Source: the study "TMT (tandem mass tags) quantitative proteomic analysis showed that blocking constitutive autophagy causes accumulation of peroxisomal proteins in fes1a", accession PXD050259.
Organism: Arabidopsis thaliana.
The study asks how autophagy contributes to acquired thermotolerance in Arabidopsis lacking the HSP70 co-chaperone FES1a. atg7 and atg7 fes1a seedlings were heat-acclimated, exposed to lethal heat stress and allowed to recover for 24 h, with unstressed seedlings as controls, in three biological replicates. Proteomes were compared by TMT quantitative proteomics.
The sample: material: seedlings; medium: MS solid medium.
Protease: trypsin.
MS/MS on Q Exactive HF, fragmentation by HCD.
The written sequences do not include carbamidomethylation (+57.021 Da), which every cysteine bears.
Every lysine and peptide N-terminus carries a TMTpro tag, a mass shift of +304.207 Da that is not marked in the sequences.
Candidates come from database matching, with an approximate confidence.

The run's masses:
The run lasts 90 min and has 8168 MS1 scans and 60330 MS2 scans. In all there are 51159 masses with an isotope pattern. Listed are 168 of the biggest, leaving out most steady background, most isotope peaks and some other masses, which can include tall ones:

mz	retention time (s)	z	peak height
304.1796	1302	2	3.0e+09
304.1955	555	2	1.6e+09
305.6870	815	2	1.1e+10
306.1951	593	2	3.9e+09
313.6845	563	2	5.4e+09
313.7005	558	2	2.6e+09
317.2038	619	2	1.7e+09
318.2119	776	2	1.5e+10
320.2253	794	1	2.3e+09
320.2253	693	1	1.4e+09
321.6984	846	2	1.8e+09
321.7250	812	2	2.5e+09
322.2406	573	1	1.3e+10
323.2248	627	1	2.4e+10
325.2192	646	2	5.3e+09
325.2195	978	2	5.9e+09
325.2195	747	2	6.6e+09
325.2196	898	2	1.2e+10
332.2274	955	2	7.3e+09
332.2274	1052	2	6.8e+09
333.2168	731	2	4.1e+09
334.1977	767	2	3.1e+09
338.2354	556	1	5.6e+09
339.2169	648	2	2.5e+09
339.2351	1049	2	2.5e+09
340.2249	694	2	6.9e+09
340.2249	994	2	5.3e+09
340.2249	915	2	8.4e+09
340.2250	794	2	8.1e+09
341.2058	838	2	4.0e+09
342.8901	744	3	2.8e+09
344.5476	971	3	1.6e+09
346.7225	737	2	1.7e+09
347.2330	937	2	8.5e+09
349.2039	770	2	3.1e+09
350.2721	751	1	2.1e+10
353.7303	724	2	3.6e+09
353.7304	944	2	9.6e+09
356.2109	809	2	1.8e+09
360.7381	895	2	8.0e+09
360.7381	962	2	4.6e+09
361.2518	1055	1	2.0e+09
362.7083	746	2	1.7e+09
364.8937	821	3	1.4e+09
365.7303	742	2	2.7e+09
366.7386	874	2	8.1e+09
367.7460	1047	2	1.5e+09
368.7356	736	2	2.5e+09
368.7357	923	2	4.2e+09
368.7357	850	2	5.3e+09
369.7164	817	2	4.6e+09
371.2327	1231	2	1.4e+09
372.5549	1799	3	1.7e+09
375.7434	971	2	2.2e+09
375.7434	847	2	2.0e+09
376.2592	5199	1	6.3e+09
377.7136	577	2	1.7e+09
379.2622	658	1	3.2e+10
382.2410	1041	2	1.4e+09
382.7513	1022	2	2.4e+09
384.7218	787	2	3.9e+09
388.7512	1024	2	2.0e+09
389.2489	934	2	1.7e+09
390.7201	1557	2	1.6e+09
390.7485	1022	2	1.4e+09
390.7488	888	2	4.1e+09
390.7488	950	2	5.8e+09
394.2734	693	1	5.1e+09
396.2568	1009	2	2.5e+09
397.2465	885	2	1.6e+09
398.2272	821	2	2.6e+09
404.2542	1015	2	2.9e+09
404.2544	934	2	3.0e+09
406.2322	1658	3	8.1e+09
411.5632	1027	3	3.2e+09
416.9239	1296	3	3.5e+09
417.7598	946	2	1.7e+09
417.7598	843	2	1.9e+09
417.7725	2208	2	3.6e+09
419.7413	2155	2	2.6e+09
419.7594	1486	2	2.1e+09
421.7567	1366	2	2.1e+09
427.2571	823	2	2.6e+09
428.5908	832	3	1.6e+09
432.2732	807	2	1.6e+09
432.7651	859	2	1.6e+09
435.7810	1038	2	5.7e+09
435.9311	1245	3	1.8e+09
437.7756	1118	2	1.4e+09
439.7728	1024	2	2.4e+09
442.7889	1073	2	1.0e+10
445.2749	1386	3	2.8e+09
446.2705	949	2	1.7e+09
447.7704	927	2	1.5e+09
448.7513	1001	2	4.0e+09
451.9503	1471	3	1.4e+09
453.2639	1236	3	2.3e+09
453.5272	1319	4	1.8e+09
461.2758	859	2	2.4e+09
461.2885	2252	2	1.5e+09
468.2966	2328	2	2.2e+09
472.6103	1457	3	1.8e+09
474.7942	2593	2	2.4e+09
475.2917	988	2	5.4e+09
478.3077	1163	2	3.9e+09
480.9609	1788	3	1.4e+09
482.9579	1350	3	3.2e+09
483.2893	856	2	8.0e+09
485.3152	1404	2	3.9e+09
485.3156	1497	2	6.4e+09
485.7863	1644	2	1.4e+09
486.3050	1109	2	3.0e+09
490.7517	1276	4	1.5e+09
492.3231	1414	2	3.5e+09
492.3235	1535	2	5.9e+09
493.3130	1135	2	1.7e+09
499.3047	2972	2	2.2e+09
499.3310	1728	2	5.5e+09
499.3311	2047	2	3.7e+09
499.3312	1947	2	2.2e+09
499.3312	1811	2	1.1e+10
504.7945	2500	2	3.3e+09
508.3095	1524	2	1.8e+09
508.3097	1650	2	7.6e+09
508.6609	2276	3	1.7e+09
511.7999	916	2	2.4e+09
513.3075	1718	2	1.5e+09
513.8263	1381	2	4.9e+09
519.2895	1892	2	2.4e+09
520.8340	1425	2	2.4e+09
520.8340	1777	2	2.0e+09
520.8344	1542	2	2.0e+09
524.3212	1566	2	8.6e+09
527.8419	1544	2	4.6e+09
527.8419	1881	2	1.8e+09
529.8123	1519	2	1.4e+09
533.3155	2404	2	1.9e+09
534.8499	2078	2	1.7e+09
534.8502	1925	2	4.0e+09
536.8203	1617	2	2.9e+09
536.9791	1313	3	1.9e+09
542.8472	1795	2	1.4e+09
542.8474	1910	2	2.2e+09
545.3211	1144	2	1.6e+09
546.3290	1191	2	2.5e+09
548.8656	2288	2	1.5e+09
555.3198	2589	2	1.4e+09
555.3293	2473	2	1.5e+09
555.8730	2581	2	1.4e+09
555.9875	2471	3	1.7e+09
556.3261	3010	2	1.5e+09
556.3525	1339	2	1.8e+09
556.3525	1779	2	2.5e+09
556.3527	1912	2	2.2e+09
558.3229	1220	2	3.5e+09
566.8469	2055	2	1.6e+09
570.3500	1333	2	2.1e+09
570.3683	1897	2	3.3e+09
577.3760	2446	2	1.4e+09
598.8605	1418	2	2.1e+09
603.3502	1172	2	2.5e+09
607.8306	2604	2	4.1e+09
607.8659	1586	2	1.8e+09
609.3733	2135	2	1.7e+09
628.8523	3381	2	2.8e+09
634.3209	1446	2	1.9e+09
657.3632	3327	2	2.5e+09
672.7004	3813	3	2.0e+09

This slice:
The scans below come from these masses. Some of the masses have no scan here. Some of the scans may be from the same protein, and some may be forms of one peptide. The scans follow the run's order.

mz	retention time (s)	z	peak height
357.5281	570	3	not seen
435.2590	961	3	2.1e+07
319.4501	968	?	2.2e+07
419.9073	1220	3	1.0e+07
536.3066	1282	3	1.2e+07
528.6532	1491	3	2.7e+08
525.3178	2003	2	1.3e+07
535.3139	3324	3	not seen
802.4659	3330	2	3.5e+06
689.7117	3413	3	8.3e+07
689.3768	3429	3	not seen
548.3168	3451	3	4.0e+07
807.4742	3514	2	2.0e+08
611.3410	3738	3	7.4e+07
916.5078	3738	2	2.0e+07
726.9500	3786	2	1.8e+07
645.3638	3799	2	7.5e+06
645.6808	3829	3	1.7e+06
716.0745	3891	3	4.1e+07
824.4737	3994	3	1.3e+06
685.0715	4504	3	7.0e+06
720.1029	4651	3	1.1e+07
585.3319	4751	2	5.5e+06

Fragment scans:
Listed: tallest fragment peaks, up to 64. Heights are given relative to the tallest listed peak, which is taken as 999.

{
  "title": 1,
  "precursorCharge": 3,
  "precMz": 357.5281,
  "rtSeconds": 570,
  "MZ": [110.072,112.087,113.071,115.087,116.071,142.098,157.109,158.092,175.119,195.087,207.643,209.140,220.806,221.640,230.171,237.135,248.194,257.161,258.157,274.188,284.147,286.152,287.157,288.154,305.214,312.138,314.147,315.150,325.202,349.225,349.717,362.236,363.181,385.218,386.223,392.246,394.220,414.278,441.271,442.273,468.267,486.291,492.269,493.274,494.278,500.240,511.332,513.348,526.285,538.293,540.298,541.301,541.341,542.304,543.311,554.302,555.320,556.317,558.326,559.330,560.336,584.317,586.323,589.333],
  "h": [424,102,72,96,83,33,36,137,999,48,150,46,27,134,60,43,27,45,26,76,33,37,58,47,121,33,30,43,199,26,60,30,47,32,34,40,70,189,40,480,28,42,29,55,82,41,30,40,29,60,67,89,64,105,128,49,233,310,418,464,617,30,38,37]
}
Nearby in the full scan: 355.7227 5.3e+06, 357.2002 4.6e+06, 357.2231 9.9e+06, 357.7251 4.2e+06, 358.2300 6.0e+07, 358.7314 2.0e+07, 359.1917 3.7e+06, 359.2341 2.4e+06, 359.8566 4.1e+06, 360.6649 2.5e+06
Fragment annotation: -
Match: unidentified

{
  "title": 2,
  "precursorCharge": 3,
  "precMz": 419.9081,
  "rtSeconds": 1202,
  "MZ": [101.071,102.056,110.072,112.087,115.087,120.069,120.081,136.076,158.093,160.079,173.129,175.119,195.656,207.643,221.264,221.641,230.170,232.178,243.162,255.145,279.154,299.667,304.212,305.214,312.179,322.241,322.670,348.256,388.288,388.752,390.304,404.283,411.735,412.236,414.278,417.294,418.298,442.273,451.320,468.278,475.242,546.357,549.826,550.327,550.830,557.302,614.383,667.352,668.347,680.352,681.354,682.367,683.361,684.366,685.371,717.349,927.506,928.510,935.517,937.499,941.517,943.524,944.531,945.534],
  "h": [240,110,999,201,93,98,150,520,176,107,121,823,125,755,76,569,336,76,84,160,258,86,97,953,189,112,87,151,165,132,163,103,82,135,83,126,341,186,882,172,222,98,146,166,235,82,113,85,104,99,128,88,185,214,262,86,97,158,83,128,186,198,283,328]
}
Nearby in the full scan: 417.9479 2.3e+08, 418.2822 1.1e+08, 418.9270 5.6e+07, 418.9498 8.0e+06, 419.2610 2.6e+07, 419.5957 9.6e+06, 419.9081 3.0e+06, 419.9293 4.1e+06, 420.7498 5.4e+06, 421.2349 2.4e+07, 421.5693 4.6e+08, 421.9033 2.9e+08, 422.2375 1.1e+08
Fragment annotation: 175.119: y1 +R | 312.179: y2 +H | 475.242: y3 +Y | 442.273: b1 +H | 221.641: b1++ | 557.302: b2 +D | 279.154: b2++ | 158.093: y1-NH3 | 414.278: a1 | 110.072: immonium H | 112.087: immonium R-NH3 | 136.076: immonium Y | 305.214: whole tag
Match: HDILYHR (confidence 0.40)

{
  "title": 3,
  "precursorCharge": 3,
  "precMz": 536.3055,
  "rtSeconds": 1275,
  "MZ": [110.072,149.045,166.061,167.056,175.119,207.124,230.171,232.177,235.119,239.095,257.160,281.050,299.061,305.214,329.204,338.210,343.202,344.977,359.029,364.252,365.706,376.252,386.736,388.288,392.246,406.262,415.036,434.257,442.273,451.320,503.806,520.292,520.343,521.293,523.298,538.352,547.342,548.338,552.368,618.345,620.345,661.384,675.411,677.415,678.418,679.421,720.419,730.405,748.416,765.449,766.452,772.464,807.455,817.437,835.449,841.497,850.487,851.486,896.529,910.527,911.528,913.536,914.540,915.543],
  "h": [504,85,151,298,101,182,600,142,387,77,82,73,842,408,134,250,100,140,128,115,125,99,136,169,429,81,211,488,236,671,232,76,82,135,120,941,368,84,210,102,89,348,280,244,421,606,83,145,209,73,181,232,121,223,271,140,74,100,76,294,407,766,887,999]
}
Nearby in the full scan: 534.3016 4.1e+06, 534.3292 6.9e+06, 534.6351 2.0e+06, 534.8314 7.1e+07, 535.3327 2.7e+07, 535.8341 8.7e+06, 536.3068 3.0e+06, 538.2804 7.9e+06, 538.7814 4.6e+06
Fragment annotation: 451.320: y1 +K | 538.352: y2 +S | 675.411: y3 +H | 338.210: y3++ | 772.464: y4 +P | 386.736: y4++ | 434.257: b1 +E | 547.342: b2 +I | 661.384: b3 +N | 748.416: b4 +S | 835.449: b5 +S | 520.343: y2-H2O | 329.204: y3-H2O++ | 730.405: b4-H2O | 817.437: b5-H2O | 406.262: a1 | 720.419: a4 | 807.455: a5 | 110.072: immonium H | 305.214: whole tag
Match: EINSSPHSK (confidence 0.99)

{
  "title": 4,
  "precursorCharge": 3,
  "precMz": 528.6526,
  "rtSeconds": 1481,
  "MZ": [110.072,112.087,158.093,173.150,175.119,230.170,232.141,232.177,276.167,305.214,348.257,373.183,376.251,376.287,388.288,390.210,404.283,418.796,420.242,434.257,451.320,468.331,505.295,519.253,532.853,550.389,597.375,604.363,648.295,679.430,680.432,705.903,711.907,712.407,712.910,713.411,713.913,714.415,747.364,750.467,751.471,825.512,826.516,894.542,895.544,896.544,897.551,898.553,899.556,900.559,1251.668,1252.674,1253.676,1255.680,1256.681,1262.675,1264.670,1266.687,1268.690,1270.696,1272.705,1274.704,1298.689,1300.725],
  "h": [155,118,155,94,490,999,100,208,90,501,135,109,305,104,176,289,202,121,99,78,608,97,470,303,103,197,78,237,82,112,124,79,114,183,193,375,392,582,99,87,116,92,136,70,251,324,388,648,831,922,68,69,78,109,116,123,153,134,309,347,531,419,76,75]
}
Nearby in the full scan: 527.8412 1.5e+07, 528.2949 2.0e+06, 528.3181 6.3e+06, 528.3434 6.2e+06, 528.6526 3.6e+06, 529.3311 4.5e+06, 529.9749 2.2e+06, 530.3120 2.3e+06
Fragment annotation: 175.119: y1 +R | 276.167: y2 +T | 390.210: y3 +N | 519.253: y4 +E | 648.295: y5 +E | 747.364: y6 +V | 404.283: b1 +V | 418.796: b2++ +K | 468.331: b3++ +V | 532.853: b4++ +E | 597.375: b5++ +E | 158.093: y1-NH3 | 373.183: y3-NH3 | 376.287: a1 | 112.087: immonium R-NH3 | 305.214: whole tag
Match: VKVEENTR at M+1 (confidence 0.99)

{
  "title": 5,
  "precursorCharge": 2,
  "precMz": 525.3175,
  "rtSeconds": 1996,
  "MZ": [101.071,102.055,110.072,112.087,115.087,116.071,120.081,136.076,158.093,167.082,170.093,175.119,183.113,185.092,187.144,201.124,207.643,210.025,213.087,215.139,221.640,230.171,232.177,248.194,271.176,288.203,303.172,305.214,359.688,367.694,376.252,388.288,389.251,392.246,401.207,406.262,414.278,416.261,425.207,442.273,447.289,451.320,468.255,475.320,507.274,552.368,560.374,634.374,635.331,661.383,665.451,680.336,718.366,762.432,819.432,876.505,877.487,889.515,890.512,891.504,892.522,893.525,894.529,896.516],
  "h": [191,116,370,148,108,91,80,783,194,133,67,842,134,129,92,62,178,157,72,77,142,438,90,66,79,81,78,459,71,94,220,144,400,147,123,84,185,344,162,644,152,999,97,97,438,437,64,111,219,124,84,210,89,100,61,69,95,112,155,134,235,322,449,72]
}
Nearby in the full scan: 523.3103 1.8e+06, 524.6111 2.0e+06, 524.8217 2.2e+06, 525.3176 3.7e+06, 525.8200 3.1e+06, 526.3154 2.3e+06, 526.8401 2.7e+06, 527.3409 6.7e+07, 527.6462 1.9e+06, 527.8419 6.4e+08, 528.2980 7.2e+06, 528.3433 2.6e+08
Fragment annotation: 175.119: y1 +R | 288.203: y2 +L | 389.251: y3 +T | 376.252: b1 +A | 475.320: b2 +V | 661.383: b4 +AD | 762.432: b5 +T | 158.093: y1-NH3 | 271.176: y2-NH3 | 112.087: immonium R-NH3 | 305.214: whole tag
Match: AVADTLR (confidence 0.55)

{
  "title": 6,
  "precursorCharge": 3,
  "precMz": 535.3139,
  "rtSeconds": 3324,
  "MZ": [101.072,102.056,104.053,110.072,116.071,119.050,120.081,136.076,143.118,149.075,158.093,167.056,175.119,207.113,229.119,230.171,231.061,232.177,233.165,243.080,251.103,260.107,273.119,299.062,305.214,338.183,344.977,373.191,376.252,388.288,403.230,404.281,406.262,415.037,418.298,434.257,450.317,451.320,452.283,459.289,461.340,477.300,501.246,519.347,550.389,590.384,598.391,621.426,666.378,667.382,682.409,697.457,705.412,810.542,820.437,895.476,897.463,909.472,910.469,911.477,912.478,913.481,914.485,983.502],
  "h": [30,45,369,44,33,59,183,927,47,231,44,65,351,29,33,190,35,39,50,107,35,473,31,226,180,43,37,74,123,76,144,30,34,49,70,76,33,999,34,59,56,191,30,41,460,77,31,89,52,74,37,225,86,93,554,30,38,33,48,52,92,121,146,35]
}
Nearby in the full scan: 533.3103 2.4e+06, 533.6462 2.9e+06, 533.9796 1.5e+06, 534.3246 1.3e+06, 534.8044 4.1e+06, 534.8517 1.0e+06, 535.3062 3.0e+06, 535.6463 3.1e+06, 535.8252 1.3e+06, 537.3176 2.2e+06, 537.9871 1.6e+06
Fragment annotation: 451.320: y1 +K | 550.389: y2 +V | 621.426: y3 +A | 376.252: b1 +A | 477.300: b2 +T | 590.384: b3 +L | 705.412: b4 +D | 820.437: b5 +D | 983.502: b6 +Y | 459.289: b2-H2O | 229.119: internal-LD | 231.061: internal-DD | 136.076: immonium Y | 305.214: whole tag
Match: ATLDDYAVK (confidence 0.99)

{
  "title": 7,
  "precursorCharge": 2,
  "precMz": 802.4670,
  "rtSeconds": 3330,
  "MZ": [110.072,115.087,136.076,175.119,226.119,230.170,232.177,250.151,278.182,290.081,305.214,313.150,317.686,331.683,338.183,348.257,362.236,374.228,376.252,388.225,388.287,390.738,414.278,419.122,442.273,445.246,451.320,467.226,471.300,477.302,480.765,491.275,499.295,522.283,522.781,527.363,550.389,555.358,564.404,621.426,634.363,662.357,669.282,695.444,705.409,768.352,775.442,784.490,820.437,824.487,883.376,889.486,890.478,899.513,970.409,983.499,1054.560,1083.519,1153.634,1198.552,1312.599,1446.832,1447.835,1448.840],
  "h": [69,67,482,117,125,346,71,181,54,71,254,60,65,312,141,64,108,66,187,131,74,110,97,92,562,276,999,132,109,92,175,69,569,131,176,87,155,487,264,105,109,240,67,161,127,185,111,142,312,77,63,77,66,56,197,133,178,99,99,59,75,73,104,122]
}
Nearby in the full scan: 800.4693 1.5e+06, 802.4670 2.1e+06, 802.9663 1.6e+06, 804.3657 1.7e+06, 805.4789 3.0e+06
The same neutral mass as scan 6, in a different charge state and at about the same time. The peaks in common include scan 6's b1, b2, b4, b5, b6, y1, y2 and y3.
Fragment annotation: 451.320: y1 +K | 550.389: y2 +V | 621.426: y3 +A | 784.490: y4 +Y | 899.513: y5 +D | 376.252: b1 +A | 477.302: b2 +T | 705.409: b4 +LD | 820.437: b5 +D | 983.499: b6 +Y | 348.257: a1 | 136.076: immonium Y | 305.214: whole tag
Match: ATLDDYAVK (confidence 0.99)

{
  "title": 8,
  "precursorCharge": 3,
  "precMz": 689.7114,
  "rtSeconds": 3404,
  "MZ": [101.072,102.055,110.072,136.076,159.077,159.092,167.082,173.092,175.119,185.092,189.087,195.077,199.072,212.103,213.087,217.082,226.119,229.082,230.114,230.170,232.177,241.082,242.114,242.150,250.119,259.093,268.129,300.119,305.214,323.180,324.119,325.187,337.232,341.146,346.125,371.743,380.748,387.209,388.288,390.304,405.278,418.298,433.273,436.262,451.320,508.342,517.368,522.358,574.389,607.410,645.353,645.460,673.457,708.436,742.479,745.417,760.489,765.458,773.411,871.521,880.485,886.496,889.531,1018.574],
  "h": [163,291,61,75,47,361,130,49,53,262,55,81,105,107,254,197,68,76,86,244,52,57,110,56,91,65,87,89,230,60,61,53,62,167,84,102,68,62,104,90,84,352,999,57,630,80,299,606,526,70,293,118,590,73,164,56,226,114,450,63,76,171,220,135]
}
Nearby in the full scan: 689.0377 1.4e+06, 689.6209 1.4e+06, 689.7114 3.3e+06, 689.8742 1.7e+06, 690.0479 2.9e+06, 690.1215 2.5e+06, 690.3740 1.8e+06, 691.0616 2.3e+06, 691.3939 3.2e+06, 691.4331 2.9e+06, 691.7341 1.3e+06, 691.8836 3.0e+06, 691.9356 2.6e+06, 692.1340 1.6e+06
Fragment annotation: 451.320: y1 +K | 522.358: y2 +A | 708.436: y3 +W | 765.458: y4 +G | 880.485: y5 +D | 433.273: b1 +Q | 645.353: b3 +PD | 773.411: b4 +Q | 886.496: b5 +L | 405.278: a1 | 745.417: a4 | 341.146: internal-PDQ | 101.072: immonium Q | 159.092: immonium W | 305.214: whole tag
Match: QPDQLQTADGWAK at M+1 (confidence 0.99)

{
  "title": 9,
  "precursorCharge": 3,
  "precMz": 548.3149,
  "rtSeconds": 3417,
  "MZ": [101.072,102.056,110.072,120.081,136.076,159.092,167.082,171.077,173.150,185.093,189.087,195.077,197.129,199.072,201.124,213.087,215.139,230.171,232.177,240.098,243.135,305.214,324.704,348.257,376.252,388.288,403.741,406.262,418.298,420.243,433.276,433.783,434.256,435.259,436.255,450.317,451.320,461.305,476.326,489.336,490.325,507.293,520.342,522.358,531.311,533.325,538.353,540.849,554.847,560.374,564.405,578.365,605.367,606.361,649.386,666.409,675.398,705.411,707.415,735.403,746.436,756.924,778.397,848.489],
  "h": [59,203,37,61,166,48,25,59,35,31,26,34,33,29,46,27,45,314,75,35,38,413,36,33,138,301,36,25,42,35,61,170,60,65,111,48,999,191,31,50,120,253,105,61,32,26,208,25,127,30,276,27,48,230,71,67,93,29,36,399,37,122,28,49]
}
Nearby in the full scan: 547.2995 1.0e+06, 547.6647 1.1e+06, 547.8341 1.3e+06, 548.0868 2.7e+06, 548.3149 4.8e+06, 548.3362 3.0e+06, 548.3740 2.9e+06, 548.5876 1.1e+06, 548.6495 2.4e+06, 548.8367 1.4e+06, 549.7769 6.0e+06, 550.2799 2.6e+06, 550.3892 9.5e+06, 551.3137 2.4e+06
Fragment annotation: 451.320: y1 +K | 538.353: y2 +S | 666.409: y3 +Q | 436.255: b1 +M | 507.293: b2 +A | 606.361: b3 +V | 735.403: b4 +E | 848.489: b5 +L | 520.342: y2-H2O | 649.386: y3-NH3 | 324.704: y3-H2O++ | 578.365: a3 | 101.072: immonium Q | 102.056: immonium E | 305.214: whole tag
Match: MAVELEQSK (confidence 0.99)

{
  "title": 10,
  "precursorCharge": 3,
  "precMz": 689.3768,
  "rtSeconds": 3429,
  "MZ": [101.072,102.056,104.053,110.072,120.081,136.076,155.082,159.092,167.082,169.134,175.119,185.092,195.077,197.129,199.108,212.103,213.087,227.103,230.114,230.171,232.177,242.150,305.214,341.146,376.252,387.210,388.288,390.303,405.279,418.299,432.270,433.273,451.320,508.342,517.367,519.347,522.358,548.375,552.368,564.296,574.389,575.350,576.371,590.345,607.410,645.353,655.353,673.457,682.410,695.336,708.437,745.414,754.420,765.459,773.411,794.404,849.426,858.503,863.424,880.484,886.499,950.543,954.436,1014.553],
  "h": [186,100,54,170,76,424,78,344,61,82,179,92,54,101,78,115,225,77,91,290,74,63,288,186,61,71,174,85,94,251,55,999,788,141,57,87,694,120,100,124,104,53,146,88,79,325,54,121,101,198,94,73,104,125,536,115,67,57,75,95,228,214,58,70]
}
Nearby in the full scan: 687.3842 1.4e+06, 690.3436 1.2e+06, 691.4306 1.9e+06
Fragment annotation: 451.320: y1 +K | 522.358: y2 +A | 708.437: y3 +W | 765.459: y4 +G | 880.484: y5 +D | 433.273: b1 +Q | 645.353: b3 +PD | 773.411: b4 +Q | 886.499: b5 +L | 1014.553: b6 +Q | 405.279: a1 | 745.414: a4 | 858.503: a5 | 185.092: internal-PD-CO | 212.103: internal-QT-H2O | 213.087: internal-PD | 230.114: internal-QT | 242.150: internal-QL | 341.146: internal-PDQ | 101.072: immonium Q | 159.092: immonium W | 305.214: whole tag
Match: QPDQLQTADGWAK (confidence 0.99)

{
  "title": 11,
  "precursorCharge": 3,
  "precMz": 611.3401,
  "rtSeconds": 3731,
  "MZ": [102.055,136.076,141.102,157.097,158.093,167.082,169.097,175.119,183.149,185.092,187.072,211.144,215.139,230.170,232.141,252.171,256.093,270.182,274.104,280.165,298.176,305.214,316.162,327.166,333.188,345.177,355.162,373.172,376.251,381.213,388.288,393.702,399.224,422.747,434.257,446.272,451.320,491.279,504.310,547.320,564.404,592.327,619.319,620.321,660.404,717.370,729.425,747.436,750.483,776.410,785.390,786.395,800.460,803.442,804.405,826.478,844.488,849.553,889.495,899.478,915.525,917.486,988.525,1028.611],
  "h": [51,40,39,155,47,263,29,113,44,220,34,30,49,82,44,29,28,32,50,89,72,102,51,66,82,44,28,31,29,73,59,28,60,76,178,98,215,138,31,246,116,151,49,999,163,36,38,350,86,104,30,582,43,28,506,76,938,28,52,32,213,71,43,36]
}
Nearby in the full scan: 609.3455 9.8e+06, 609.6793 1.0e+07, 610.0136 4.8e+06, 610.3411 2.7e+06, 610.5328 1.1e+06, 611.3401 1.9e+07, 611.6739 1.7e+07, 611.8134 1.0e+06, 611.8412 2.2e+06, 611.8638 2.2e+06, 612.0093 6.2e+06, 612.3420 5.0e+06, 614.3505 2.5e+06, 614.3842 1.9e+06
Fragment annotation: 175.119: y1 +R | 232.141: y2 +G | 333.188: y3 +T | 446.272: y4 +L | 547.320: y5 +T | 660.404: y6 +L | 747.436: y7 +S | 844.488: y8 +P | 422.747: y8++ | 915.525: y9 +A | 1028.611: y10 +I | 434.257: b1 +E | 491.279: b2 +G | 620.321: b3 +E | 717.370: b4 +P | 804.405: b5 +S | 917.486: b6 +I | 988.525: b7 +A | 158.093: y1-NH3 | 316.162: y3-NH3 | 729.425: y7-H2O | 826.478: y8-H2O | 786.395: b5-H2O | 899.478: b6-H2O | 592.327: a3 | 776.410: a5 | 889.495: a6 | 141.102: internal-AP-CO | 157.097: internal-PS-CO | 167.082: internal-PS-H2O | 169.097: internal-AP | 185.092: internal-PS | 187.072: internal-GE | 215.139: internal-LT | 280.165: internal-PSI-H2O | 298.176: internal-PSI | 399.224: internal-PSLT | 102.055: immonium E | 305.214: whole tag
Match: EGEPSIAPSLTLTGR (confidence 0.99)

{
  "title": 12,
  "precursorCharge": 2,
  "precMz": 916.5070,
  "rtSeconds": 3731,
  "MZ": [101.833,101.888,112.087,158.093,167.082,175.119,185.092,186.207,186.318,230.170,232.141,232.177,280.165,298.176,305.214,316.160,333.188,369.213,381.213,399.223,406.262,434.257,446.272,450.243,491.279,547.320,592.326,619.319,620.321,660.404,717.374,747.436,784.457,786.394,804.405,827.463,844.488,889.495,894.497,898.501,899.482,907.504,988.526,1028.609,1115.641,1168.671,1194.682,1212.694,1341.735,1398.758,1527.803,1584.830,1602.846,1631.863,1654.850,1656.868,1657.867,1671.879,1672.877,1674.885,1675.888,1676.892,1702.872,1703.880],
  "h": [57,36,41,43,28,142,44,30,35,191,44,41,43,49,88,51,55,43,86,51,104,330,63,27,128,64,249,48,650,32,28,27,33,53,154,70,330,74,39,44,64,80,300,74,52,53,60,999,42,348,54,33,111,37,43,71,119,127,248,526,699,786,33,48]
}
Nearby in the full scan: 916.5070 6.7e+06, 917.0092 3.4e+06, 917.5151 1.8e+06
Same neutral mass as scan 11, at another charge and at about the same time. Recurring here: that scan's y2, y3, y4, y5, y6, y7, y8 and y10.
Fragment annotation: 175.119: y1 +R | 232.141: y2 +G | 333.188: y3 +T | 446.272: y4 +L | 547.320: y5 +T | 660.404: y6 +L | 747.436: y7 +S | 844.488: y8 +P | 1028.609: y10 +IA | 1115.641: y11 +S | 1212.694: y12 +P | 1341.735: y13 +E | 1398.758: y14 +G | 434.257: b1 +E | 491.279: b2 +G | 620.321: b3 +E | 717.374: b4 +P | 804.405: b5 +S | 988.526: b7 +IA | 158.093: y1-NH3 | 316.160: y3-NH3 | 827.463: y8-NH3 | 898.501: y9-NH3 | 1194.682: y12-H2O | 786.394: b5-H2O | 899.482: b6-H2O | 406.262: a1 | 592.326: a3 | 907.504: precursor-H2O++ | 167.082: internal-PS-H2O | 185.092: internal-PS | 280.165: internal-PSI-H2O | 298.176: internal-PSI | 369.213: internal-PSIA | 399.223: internal-PSLT | 112.087: immonium R-NH3 | 305.214: whole tag
Match: EGEPSIAPSLTLTGR (confidence 0.99)

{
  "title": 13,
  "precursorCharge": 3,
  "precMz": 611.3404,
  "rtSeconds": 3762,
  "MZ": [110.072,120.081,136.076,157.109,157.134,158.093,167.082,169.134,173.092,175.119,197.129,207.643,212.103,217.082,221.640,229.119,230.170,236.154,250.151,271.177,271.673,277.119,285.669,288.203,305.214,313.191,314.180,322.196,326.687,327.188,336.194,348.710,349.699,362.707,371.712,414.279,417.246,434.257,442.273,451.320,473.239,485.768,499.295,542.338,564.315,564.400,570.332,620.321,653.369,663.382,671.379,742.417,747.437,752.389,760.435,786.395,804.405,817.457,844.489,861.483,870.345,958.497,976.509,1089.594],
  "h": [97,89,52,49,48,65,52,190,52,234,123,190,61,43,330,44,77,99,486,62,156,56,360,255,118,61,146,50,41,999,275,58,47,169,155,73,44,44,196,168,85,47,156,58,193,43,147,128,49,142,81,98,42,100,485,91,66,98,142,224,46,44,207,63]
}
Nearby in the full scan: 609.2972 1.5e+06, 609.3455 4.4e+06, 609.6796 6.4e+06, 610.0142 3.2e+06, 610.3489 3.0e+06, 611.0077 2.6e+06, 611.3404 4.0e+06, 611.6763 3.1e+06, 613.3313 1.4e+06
The same neutral mass as scan 12, in a different charge state. Recurring here: scan 12's b1, b3, b5, y1, y7 and y8.
Fragment annotation: 175.119: y1 +R | 747.437: y7 | 844.489: y8 +P | 671.379: y13++ | 434.257: b1 +E | 620.321: b3 +GE | 804.405: b5 +PS | 157.109: y1-H2O | 158.093: y1-NH3 | 322.196: y6-NH3++ | 786.395: b5-H2O | 305.214: whole tag
Match: EGEPSIAPSLTLTGR (confidence 0.90)

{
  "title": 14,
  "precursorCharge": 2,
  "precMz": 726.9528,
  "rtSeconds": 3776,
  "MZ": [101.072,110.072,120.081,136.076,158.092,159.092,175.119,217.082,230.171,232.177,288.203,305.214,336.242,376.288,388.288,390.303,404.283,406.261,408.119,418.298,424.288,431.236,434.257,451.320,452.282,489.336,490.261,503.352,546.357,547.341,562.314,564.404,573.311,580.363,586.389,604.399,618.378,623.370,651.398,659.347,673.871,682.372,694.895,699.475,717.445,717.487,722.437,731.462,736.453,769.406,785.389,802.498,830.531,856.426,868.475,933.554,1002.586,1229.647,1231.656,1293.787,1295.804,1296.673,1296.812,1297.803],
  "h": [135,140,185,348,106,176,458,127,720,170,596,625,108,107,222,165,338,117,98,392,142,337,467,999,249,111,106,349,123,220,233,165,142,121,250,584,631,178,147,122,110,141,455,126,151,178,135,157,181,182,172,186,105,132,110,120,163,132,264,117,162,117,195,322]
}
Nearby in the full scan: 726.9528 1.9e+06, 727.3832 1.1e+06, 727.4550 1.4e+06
Fragment annotation: 451.320: y1 +K | 580.363: y2 +E | 651.398: y3 +A | 722.437: y4 +A | 418.298: b1 +L | 489.336: b2 +A | 618.378: b3 +E | 731.462: b4 +L | 802.498: b5 +A | 1002.586: b7 +AE | 390.303: a1 | 305.214: whole tag
Match: LAELAAEK (confidence 0.95)

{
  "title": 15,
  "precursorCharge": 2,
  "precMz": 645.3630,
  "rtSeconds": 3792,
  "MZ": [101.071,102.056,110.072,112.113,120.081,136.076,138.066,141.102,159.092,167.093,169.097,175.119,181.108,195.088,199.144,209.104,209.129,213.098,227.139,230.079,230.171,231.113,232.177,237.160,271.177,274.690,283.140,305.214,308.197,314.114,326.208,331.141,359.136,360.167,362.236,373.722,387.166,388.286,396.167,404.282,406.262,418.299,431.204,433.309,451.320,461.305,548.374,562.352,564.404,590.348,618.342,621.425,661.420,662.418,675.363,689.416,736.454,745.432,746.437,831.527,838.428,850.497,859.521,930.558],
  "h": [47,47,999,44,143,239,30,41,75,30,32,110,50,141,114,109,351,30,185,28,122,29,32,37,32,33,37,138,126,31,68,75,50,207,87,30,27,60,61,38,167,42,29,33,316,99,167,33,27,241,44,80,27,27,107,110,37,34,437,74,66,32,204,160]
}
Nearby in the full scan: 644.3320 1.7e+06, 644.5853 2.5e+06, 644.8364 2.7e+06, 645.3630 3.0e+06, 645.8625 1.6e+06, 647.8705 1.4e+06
Fragment annotation: 360.167: y3 +HGF | 431.204: y4 +A | 362.236: b1 +G | 461.305: b2 +V | 590.348: b3 +E | 689.416: b4 +V | 746.437: b5 +G | 859.521: b6 +L | 930.558: b7 +A | 433.309: a2 | 562.352: a3 | 661.420: a4 | 831.527: a6 | 167.093: internal-HG-CO | 181.108: internal-AH-CO | 195.088: internal-HG | 209.104: internal-AH | 102.056: immonium E | 110.072: immonium H | 120.081: immonium F | 305.214: whole tag
Match: GVEVGLAHGF (confidence 0.99)

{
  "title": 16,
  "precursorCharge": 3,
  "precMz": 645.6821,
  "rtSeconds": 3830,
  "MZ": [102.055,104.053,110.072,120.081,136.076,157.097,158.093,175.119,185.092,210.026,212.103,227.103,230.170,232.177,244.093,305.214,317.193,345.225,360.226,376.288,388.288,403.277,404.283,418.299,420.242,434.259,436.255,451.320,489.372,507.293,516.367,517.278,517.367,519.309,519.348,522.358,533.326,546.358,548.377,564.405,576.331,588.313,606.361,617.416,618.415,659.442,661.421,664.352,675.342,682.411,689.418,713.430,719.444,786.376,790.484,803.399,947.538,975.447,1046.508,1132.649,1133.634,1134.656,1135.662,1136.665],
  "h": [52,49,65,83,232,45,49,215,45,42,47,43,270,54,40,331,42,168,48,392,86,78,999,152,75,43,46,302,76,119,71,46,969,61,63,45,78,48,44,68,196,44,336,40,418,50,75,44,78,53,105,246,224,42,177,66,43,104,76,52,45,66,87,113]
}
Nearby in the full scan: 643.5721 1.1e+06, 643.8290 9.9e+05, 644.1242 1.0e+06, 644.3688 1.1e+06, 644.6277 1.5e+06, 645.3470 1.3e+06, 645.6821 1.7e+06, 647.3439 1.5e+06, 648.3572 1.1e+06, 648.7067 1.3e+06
Fragment annotation: 175.119: y1 +R | 317.193: y3 +AA | 517.278: y5 +AE | 588.313: y6 +A | 675.342: y7 +S | 803.399: y8 +Q | 975.447: y10 +GD | 436.255: b1 +M | 507.293: b2 +A | 606.361: b3 +V | 719.444: b4 +L | 790.484: b5 +A | 1132.649: b9 | 158.093: y1-NH3 | 786.376: y8-NH3 | 102.055: immonium E | 104.053: immonium M | 305.214: whole tag
Match: MAVLAVAGDQSAAEAAR (confidence 0.99)

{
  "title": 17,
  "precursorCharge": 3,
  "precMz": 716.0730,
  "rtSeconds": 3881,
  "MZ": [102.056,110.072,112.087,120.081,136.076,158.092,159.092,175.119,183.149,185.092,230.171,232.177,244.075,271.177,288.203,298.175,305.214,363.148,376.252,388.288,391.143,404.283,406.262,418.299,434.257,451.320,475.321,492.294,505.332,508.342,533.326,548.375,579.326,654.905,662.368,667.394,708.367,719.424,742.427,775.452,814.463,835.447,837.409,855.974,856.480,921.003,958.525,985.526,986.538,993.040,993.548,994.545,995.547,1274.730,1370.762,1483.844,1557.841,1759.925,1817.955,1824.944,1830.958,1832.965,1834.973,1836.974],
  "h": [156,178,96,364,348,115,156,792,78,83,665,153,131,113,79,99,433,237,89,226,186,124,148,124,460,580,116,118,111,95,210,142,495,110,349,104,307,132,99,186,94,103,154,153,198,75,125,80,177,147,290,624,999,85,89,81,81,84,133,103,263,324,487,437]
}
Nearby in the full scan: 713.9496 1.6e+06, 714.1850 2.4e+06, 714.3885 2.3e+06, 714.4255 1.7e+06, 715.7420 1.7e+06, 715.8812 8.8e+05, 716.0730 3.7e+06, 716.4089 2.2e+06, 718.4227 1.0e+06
Fragment annotation: 175.119: y1 +R | 288.203: y2 +L | 492.294: y4 +GF | 579.326: y5 +S | 708.367: y6 +E | 837.409: y7 +E | 1370.762: y9 +TK | 1483.844: y10 +L | 742.427: y10++ | 856.480: y12++ +VE | 434.257: b1 +E | 533.326: b2 +V | 662.368: b3 +E | 775.452: b4 +L | 654.905: b6++ +TK | 719.424: b7++ +E | 855.974: b10++ +ESG | 158.092: y1-NH3 | 271.177: y2-NH3 | 921.003: b11-NH3++ | 406.262: a1 | 505.332: a2 | 102.056: immonium E | 112.087: immonium R-NH3 | 120.081: immonium F | 305.214: whole tag
Match: EVELTKEESGFLR at M+1 (confidence 0.99)

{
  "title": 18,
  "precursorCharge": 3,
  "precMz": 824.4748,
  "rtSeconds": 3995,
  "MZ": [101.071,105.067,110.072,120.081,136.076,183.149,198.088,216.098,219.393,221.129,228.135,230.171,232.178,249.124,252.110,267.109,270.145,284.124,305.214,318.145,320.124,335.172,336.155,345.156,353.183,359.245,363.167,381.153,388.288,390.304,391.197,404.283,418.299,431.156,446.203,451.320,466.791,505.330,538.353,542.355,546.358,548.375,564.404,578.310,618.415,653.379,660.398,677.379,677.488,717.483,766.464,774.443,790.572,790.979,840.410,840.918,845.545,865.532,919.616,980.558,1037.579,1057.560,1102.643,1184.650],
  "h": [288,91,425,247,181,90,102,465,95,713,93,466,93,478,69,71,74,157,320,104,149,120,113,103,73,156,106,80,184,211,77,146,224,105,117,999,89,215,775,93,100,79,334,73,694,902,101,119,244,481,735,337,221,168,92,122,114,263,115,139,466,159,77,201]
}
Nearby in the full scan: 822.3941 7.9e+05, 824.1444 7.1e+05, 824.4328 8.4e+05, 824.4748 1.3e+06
Fragment annotation: 451.320: y1 +K | 564.404: y2 +L | 677.488: y3 +L | 790.572: y4 +I | 919.616: y5 +E | 418.299: b1 +L | 546.358: b2 +Q | 660.398: b3 +N | 774.443: b4 +N | 1057.560: b7 +PAD | 390.304: a1 | 284.124: internal-PAD | 381.153: internal-ENH | 101.071: immonium Q | 110.072: immonium H | 305.214: whole tag
Match: LQNNPADLENHEILLK at M+2 (confidence 0.95)

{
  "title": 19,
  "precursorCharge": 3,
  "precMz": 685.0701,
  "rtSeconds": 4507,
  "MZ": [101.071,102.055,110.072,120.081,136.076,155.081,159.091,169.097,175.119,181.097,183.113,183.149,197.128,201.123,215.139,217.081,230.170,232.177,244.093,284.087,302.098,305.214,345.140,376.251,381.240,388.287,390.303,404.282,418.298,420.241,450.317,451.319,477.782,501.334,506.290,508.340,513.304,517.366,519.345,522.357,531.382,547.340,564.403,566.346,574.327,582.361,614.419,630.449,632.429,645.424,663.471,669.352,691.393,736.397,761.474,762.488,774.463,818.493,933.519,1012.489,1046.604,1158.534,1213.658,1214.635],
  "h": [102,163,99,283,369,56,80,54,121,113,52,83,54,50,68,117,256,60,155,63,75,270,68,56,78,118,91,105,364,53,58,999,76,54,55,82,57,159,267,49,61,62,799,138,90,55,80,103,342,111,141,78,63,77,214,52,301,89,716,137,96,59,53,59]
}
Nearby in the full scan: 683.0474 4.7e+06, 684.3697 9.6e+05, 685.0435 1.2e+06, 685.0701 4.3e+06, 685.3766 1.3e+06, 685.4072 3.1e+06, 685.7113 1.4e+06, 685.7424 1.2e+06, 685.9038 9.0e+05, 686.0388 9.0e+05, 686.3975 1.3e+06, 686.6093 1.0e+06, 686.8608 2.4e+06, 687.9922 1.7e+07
Fragment annotation: 451.319: y1 +K | 564.403: y2 +I | 663.471: y3 +V | 418.298: b1 +I | 519.345: b2 +T | 632.429: b3 +I | 761.474: b4 +E | 818.493: b5 +G | 933.519: b6 +D | 1046.604: b7 +L | 501.334: b2-H2O | 614.419: b3-H2O | 390.303: a1 | 197.128: internal-TI-H2O | 215.139: internal-TI | 217.081: internal-TD | 244.093: internal-DQ | 284.087: internal-EGD-H2O | 302.098: internal-EGD | 345.140: internal-TDQ | 101.071: immonium Q | 102.055: immonium E | 305.214: whole tag
Match: ITIEGDLTDQVIK (confidence 0.99)

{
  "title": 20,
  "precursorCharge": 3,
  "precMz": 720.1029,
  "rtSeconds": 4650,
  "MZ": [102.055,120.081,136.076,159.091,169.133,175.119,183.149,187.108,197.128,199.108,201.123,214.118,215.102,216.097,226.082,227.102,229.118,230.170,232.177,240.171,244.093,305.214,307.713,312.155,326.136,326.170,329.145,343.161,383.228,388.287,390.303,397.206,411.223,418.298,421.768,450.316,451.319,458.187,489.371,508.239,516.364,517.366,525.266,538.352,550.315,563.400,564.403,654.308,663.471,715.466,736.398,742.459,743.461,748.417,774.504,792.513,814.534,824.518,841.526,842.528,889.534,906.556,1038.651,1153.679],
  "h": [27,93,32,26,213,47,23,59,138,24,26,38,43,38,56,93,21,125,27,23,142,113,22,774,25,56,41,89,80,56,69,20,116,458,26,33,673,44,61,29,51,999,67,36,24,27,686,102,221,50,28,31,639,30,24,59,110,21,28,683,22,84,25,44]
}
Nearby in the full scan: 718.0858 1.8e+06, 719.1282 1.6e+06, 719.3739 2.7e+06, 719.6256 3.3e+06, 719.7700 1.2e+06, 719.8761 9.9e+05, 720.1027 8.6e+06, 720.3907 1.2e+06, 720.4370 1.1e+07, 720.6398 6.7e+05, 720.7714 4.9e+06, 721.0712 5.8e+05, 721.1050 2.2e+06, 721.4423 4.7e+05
Fragment annotation: 451.319: y1 +K | 564.403: y2 +L | 663.471: y3 +V | 792.513: y4 +E | 906.556: y5 +N | 418.298: b1 +L | 517.366: b2 +V | 743.461: b4 +PE | 842.528: b5 +V | 1038.651: b7 +PV | 1153.679: b8 +D | 774.504: y4-H2O | 889.534: y5-NH3 | 824.518: b5-H2O | 390.303: a1 | 489.371: a2 | 715.466: a4 | 814.534: a5 | 169.133: internal-VP-CO | 187.108: internal-VD-CO | 197.128: internal-VP | 199.108: internal-PE-CO | 201.123: internal-EV-CO | 214.118: internal-VN | 215.102: internal-VD | 216.097: internal-NE-CO | 226.082: internal-NE-H2O | 227.102: internal-PE | 229.118: internal-EV | 244.093: internal-NE | 312.155: internal-PVD | 326.170: internal-VPE | 329.145: internal-DVN | 343.161: internal-VNE | 411.223: internal-VPVD | 458.187: internal-DVNE | 525.266: internal-PVDVN | 654.308: internal-PVDVNE | 102.055: immonium E | 305.214: whole tag
Match: LVPEVPVDVNEVLK (confidence 0.99)

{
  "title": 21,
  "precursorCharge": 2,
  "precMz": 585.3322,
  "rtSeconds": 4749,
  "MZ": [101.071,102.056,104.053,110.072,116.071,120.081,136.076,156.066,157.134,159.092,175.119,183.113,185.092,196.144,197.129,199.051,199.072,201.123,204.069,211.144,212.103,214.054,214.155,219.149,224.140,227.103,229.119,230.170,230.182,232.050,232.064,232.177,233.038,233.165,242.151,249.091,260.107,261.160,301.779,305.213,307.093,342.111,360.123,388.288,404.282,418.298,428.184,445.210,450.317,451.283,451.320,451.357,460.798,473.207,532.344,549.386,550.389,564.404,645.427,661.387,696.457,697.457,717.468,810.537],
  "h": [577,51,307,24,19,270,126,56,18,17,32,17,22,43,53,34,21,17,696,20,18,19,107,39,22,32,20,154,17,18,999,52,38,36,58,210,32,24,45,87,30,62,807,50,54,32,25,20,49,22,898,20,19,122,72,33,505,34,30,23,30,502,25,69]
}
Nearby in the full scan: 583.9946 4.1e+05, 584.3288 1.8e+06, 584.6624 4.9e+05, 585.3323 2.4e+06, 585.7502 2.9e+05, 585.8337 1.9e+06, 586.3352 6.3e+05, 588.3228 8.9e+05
Fragment annotation: -
Match: unassigned

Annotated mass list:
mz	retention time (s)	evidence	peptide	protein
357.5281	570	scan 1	no label	-
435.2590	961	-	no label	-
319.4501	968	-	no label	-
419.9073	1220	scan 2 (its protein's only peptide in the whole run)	HDILYHR (only a guess)	ALG12, if the peptide is right (rests on one peptide)
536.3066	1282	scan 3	EINSSPHSK	hypothetical protein (A0A7G2E9Y2)
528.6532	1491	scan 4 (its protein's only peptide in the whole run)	VKVEENTR at M+1	RPL6 (rests on one peptide)
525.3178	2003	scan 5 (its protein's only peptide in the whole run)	AVADTLR (uncertain)	LA1, if the peptide is right (rests on one peptide)
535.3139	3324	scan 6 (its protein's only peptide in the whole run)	ATLDDYAVK	COG5 (rests on one peptide)
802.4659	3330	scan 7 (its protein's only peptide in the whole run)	ATLDDYAVK	COG5 (rests on one peptide)
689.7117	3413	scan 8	QPDQLQTADGWAK at M+1	PSAL
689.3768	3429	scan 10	QPDQLQTADGWAK	PSAL
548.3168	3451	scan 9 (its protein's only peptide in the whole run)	MAVELEQSK	ICR3 (rests on one peptide)
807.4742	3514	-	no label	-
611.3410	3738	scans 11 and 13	EGEPSIAPSLTLTGR	PSAL
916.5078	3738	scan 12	EGEPSIAPSLTLTGR	PSAL
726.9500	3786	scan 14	LAELAAEK	hypothetical protein (A0A7G2E9Y2) (or a close relative)
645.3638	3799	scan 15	GVEVGLAHGF	PSAL
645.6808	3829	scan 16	MAVLAVAGDQSAAEAAR	hypothetical protein (A0A7G2EN27)
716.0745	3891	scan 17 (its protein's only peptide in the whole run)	EVELTKEESGFLR at M+1	RPL6 (rests on one peptide)
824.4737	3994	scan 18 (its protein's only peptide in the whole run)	LQNNPADLENHEILLK at M+2	ICR3 (rests on one peptide)
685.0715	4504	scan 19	ITIEGDLTDQVIK	hypothetical protein (A0A7G2E9Y2)
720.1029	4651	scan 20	LVPEVPVDVNEVLK	hypothetical protein (A0A7G2EN27)
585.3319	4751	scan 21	no label	-

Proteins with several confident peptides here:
- Scans 3, 14 and 19: 3 peptides of hypothetical protein (AT9943_LOCUS7035, A0A7G2E9Y2). These scans cover residues 175-183, 197-204 and 649-661 of its 927 residues. 1 of the peptides could also come from a close relative.
- Scans 4 and 17: 2 peptides of Large ribosomal subunit protein uL6c (RPL6, O23049). These scans cover residues 82-94 and 166-173 of its 223 residues.
- Scans 8, 10, 11, 12, 13 and 15: 3 peptides of Photosystem I reaction center subunit XI, chloroplastic (PSAL, Q9SUI4). These scans cover residues 104-113, 160-174 and 177-189 of its 219 residues.
- Scans 9 and 18: 2 peptides of Interactor of constitutive active ROPs 3 (ICR3, Q9LSS5). These scans cover residues 268-276 and 289-304 of its 564 residues.
- Scans 16 and 20: 2 peptides of hypothetical protein (AT9943_LOCUS11604, A0A7G2EN27). These scans cover residues 44-60 and 152-165 of its 443 residues.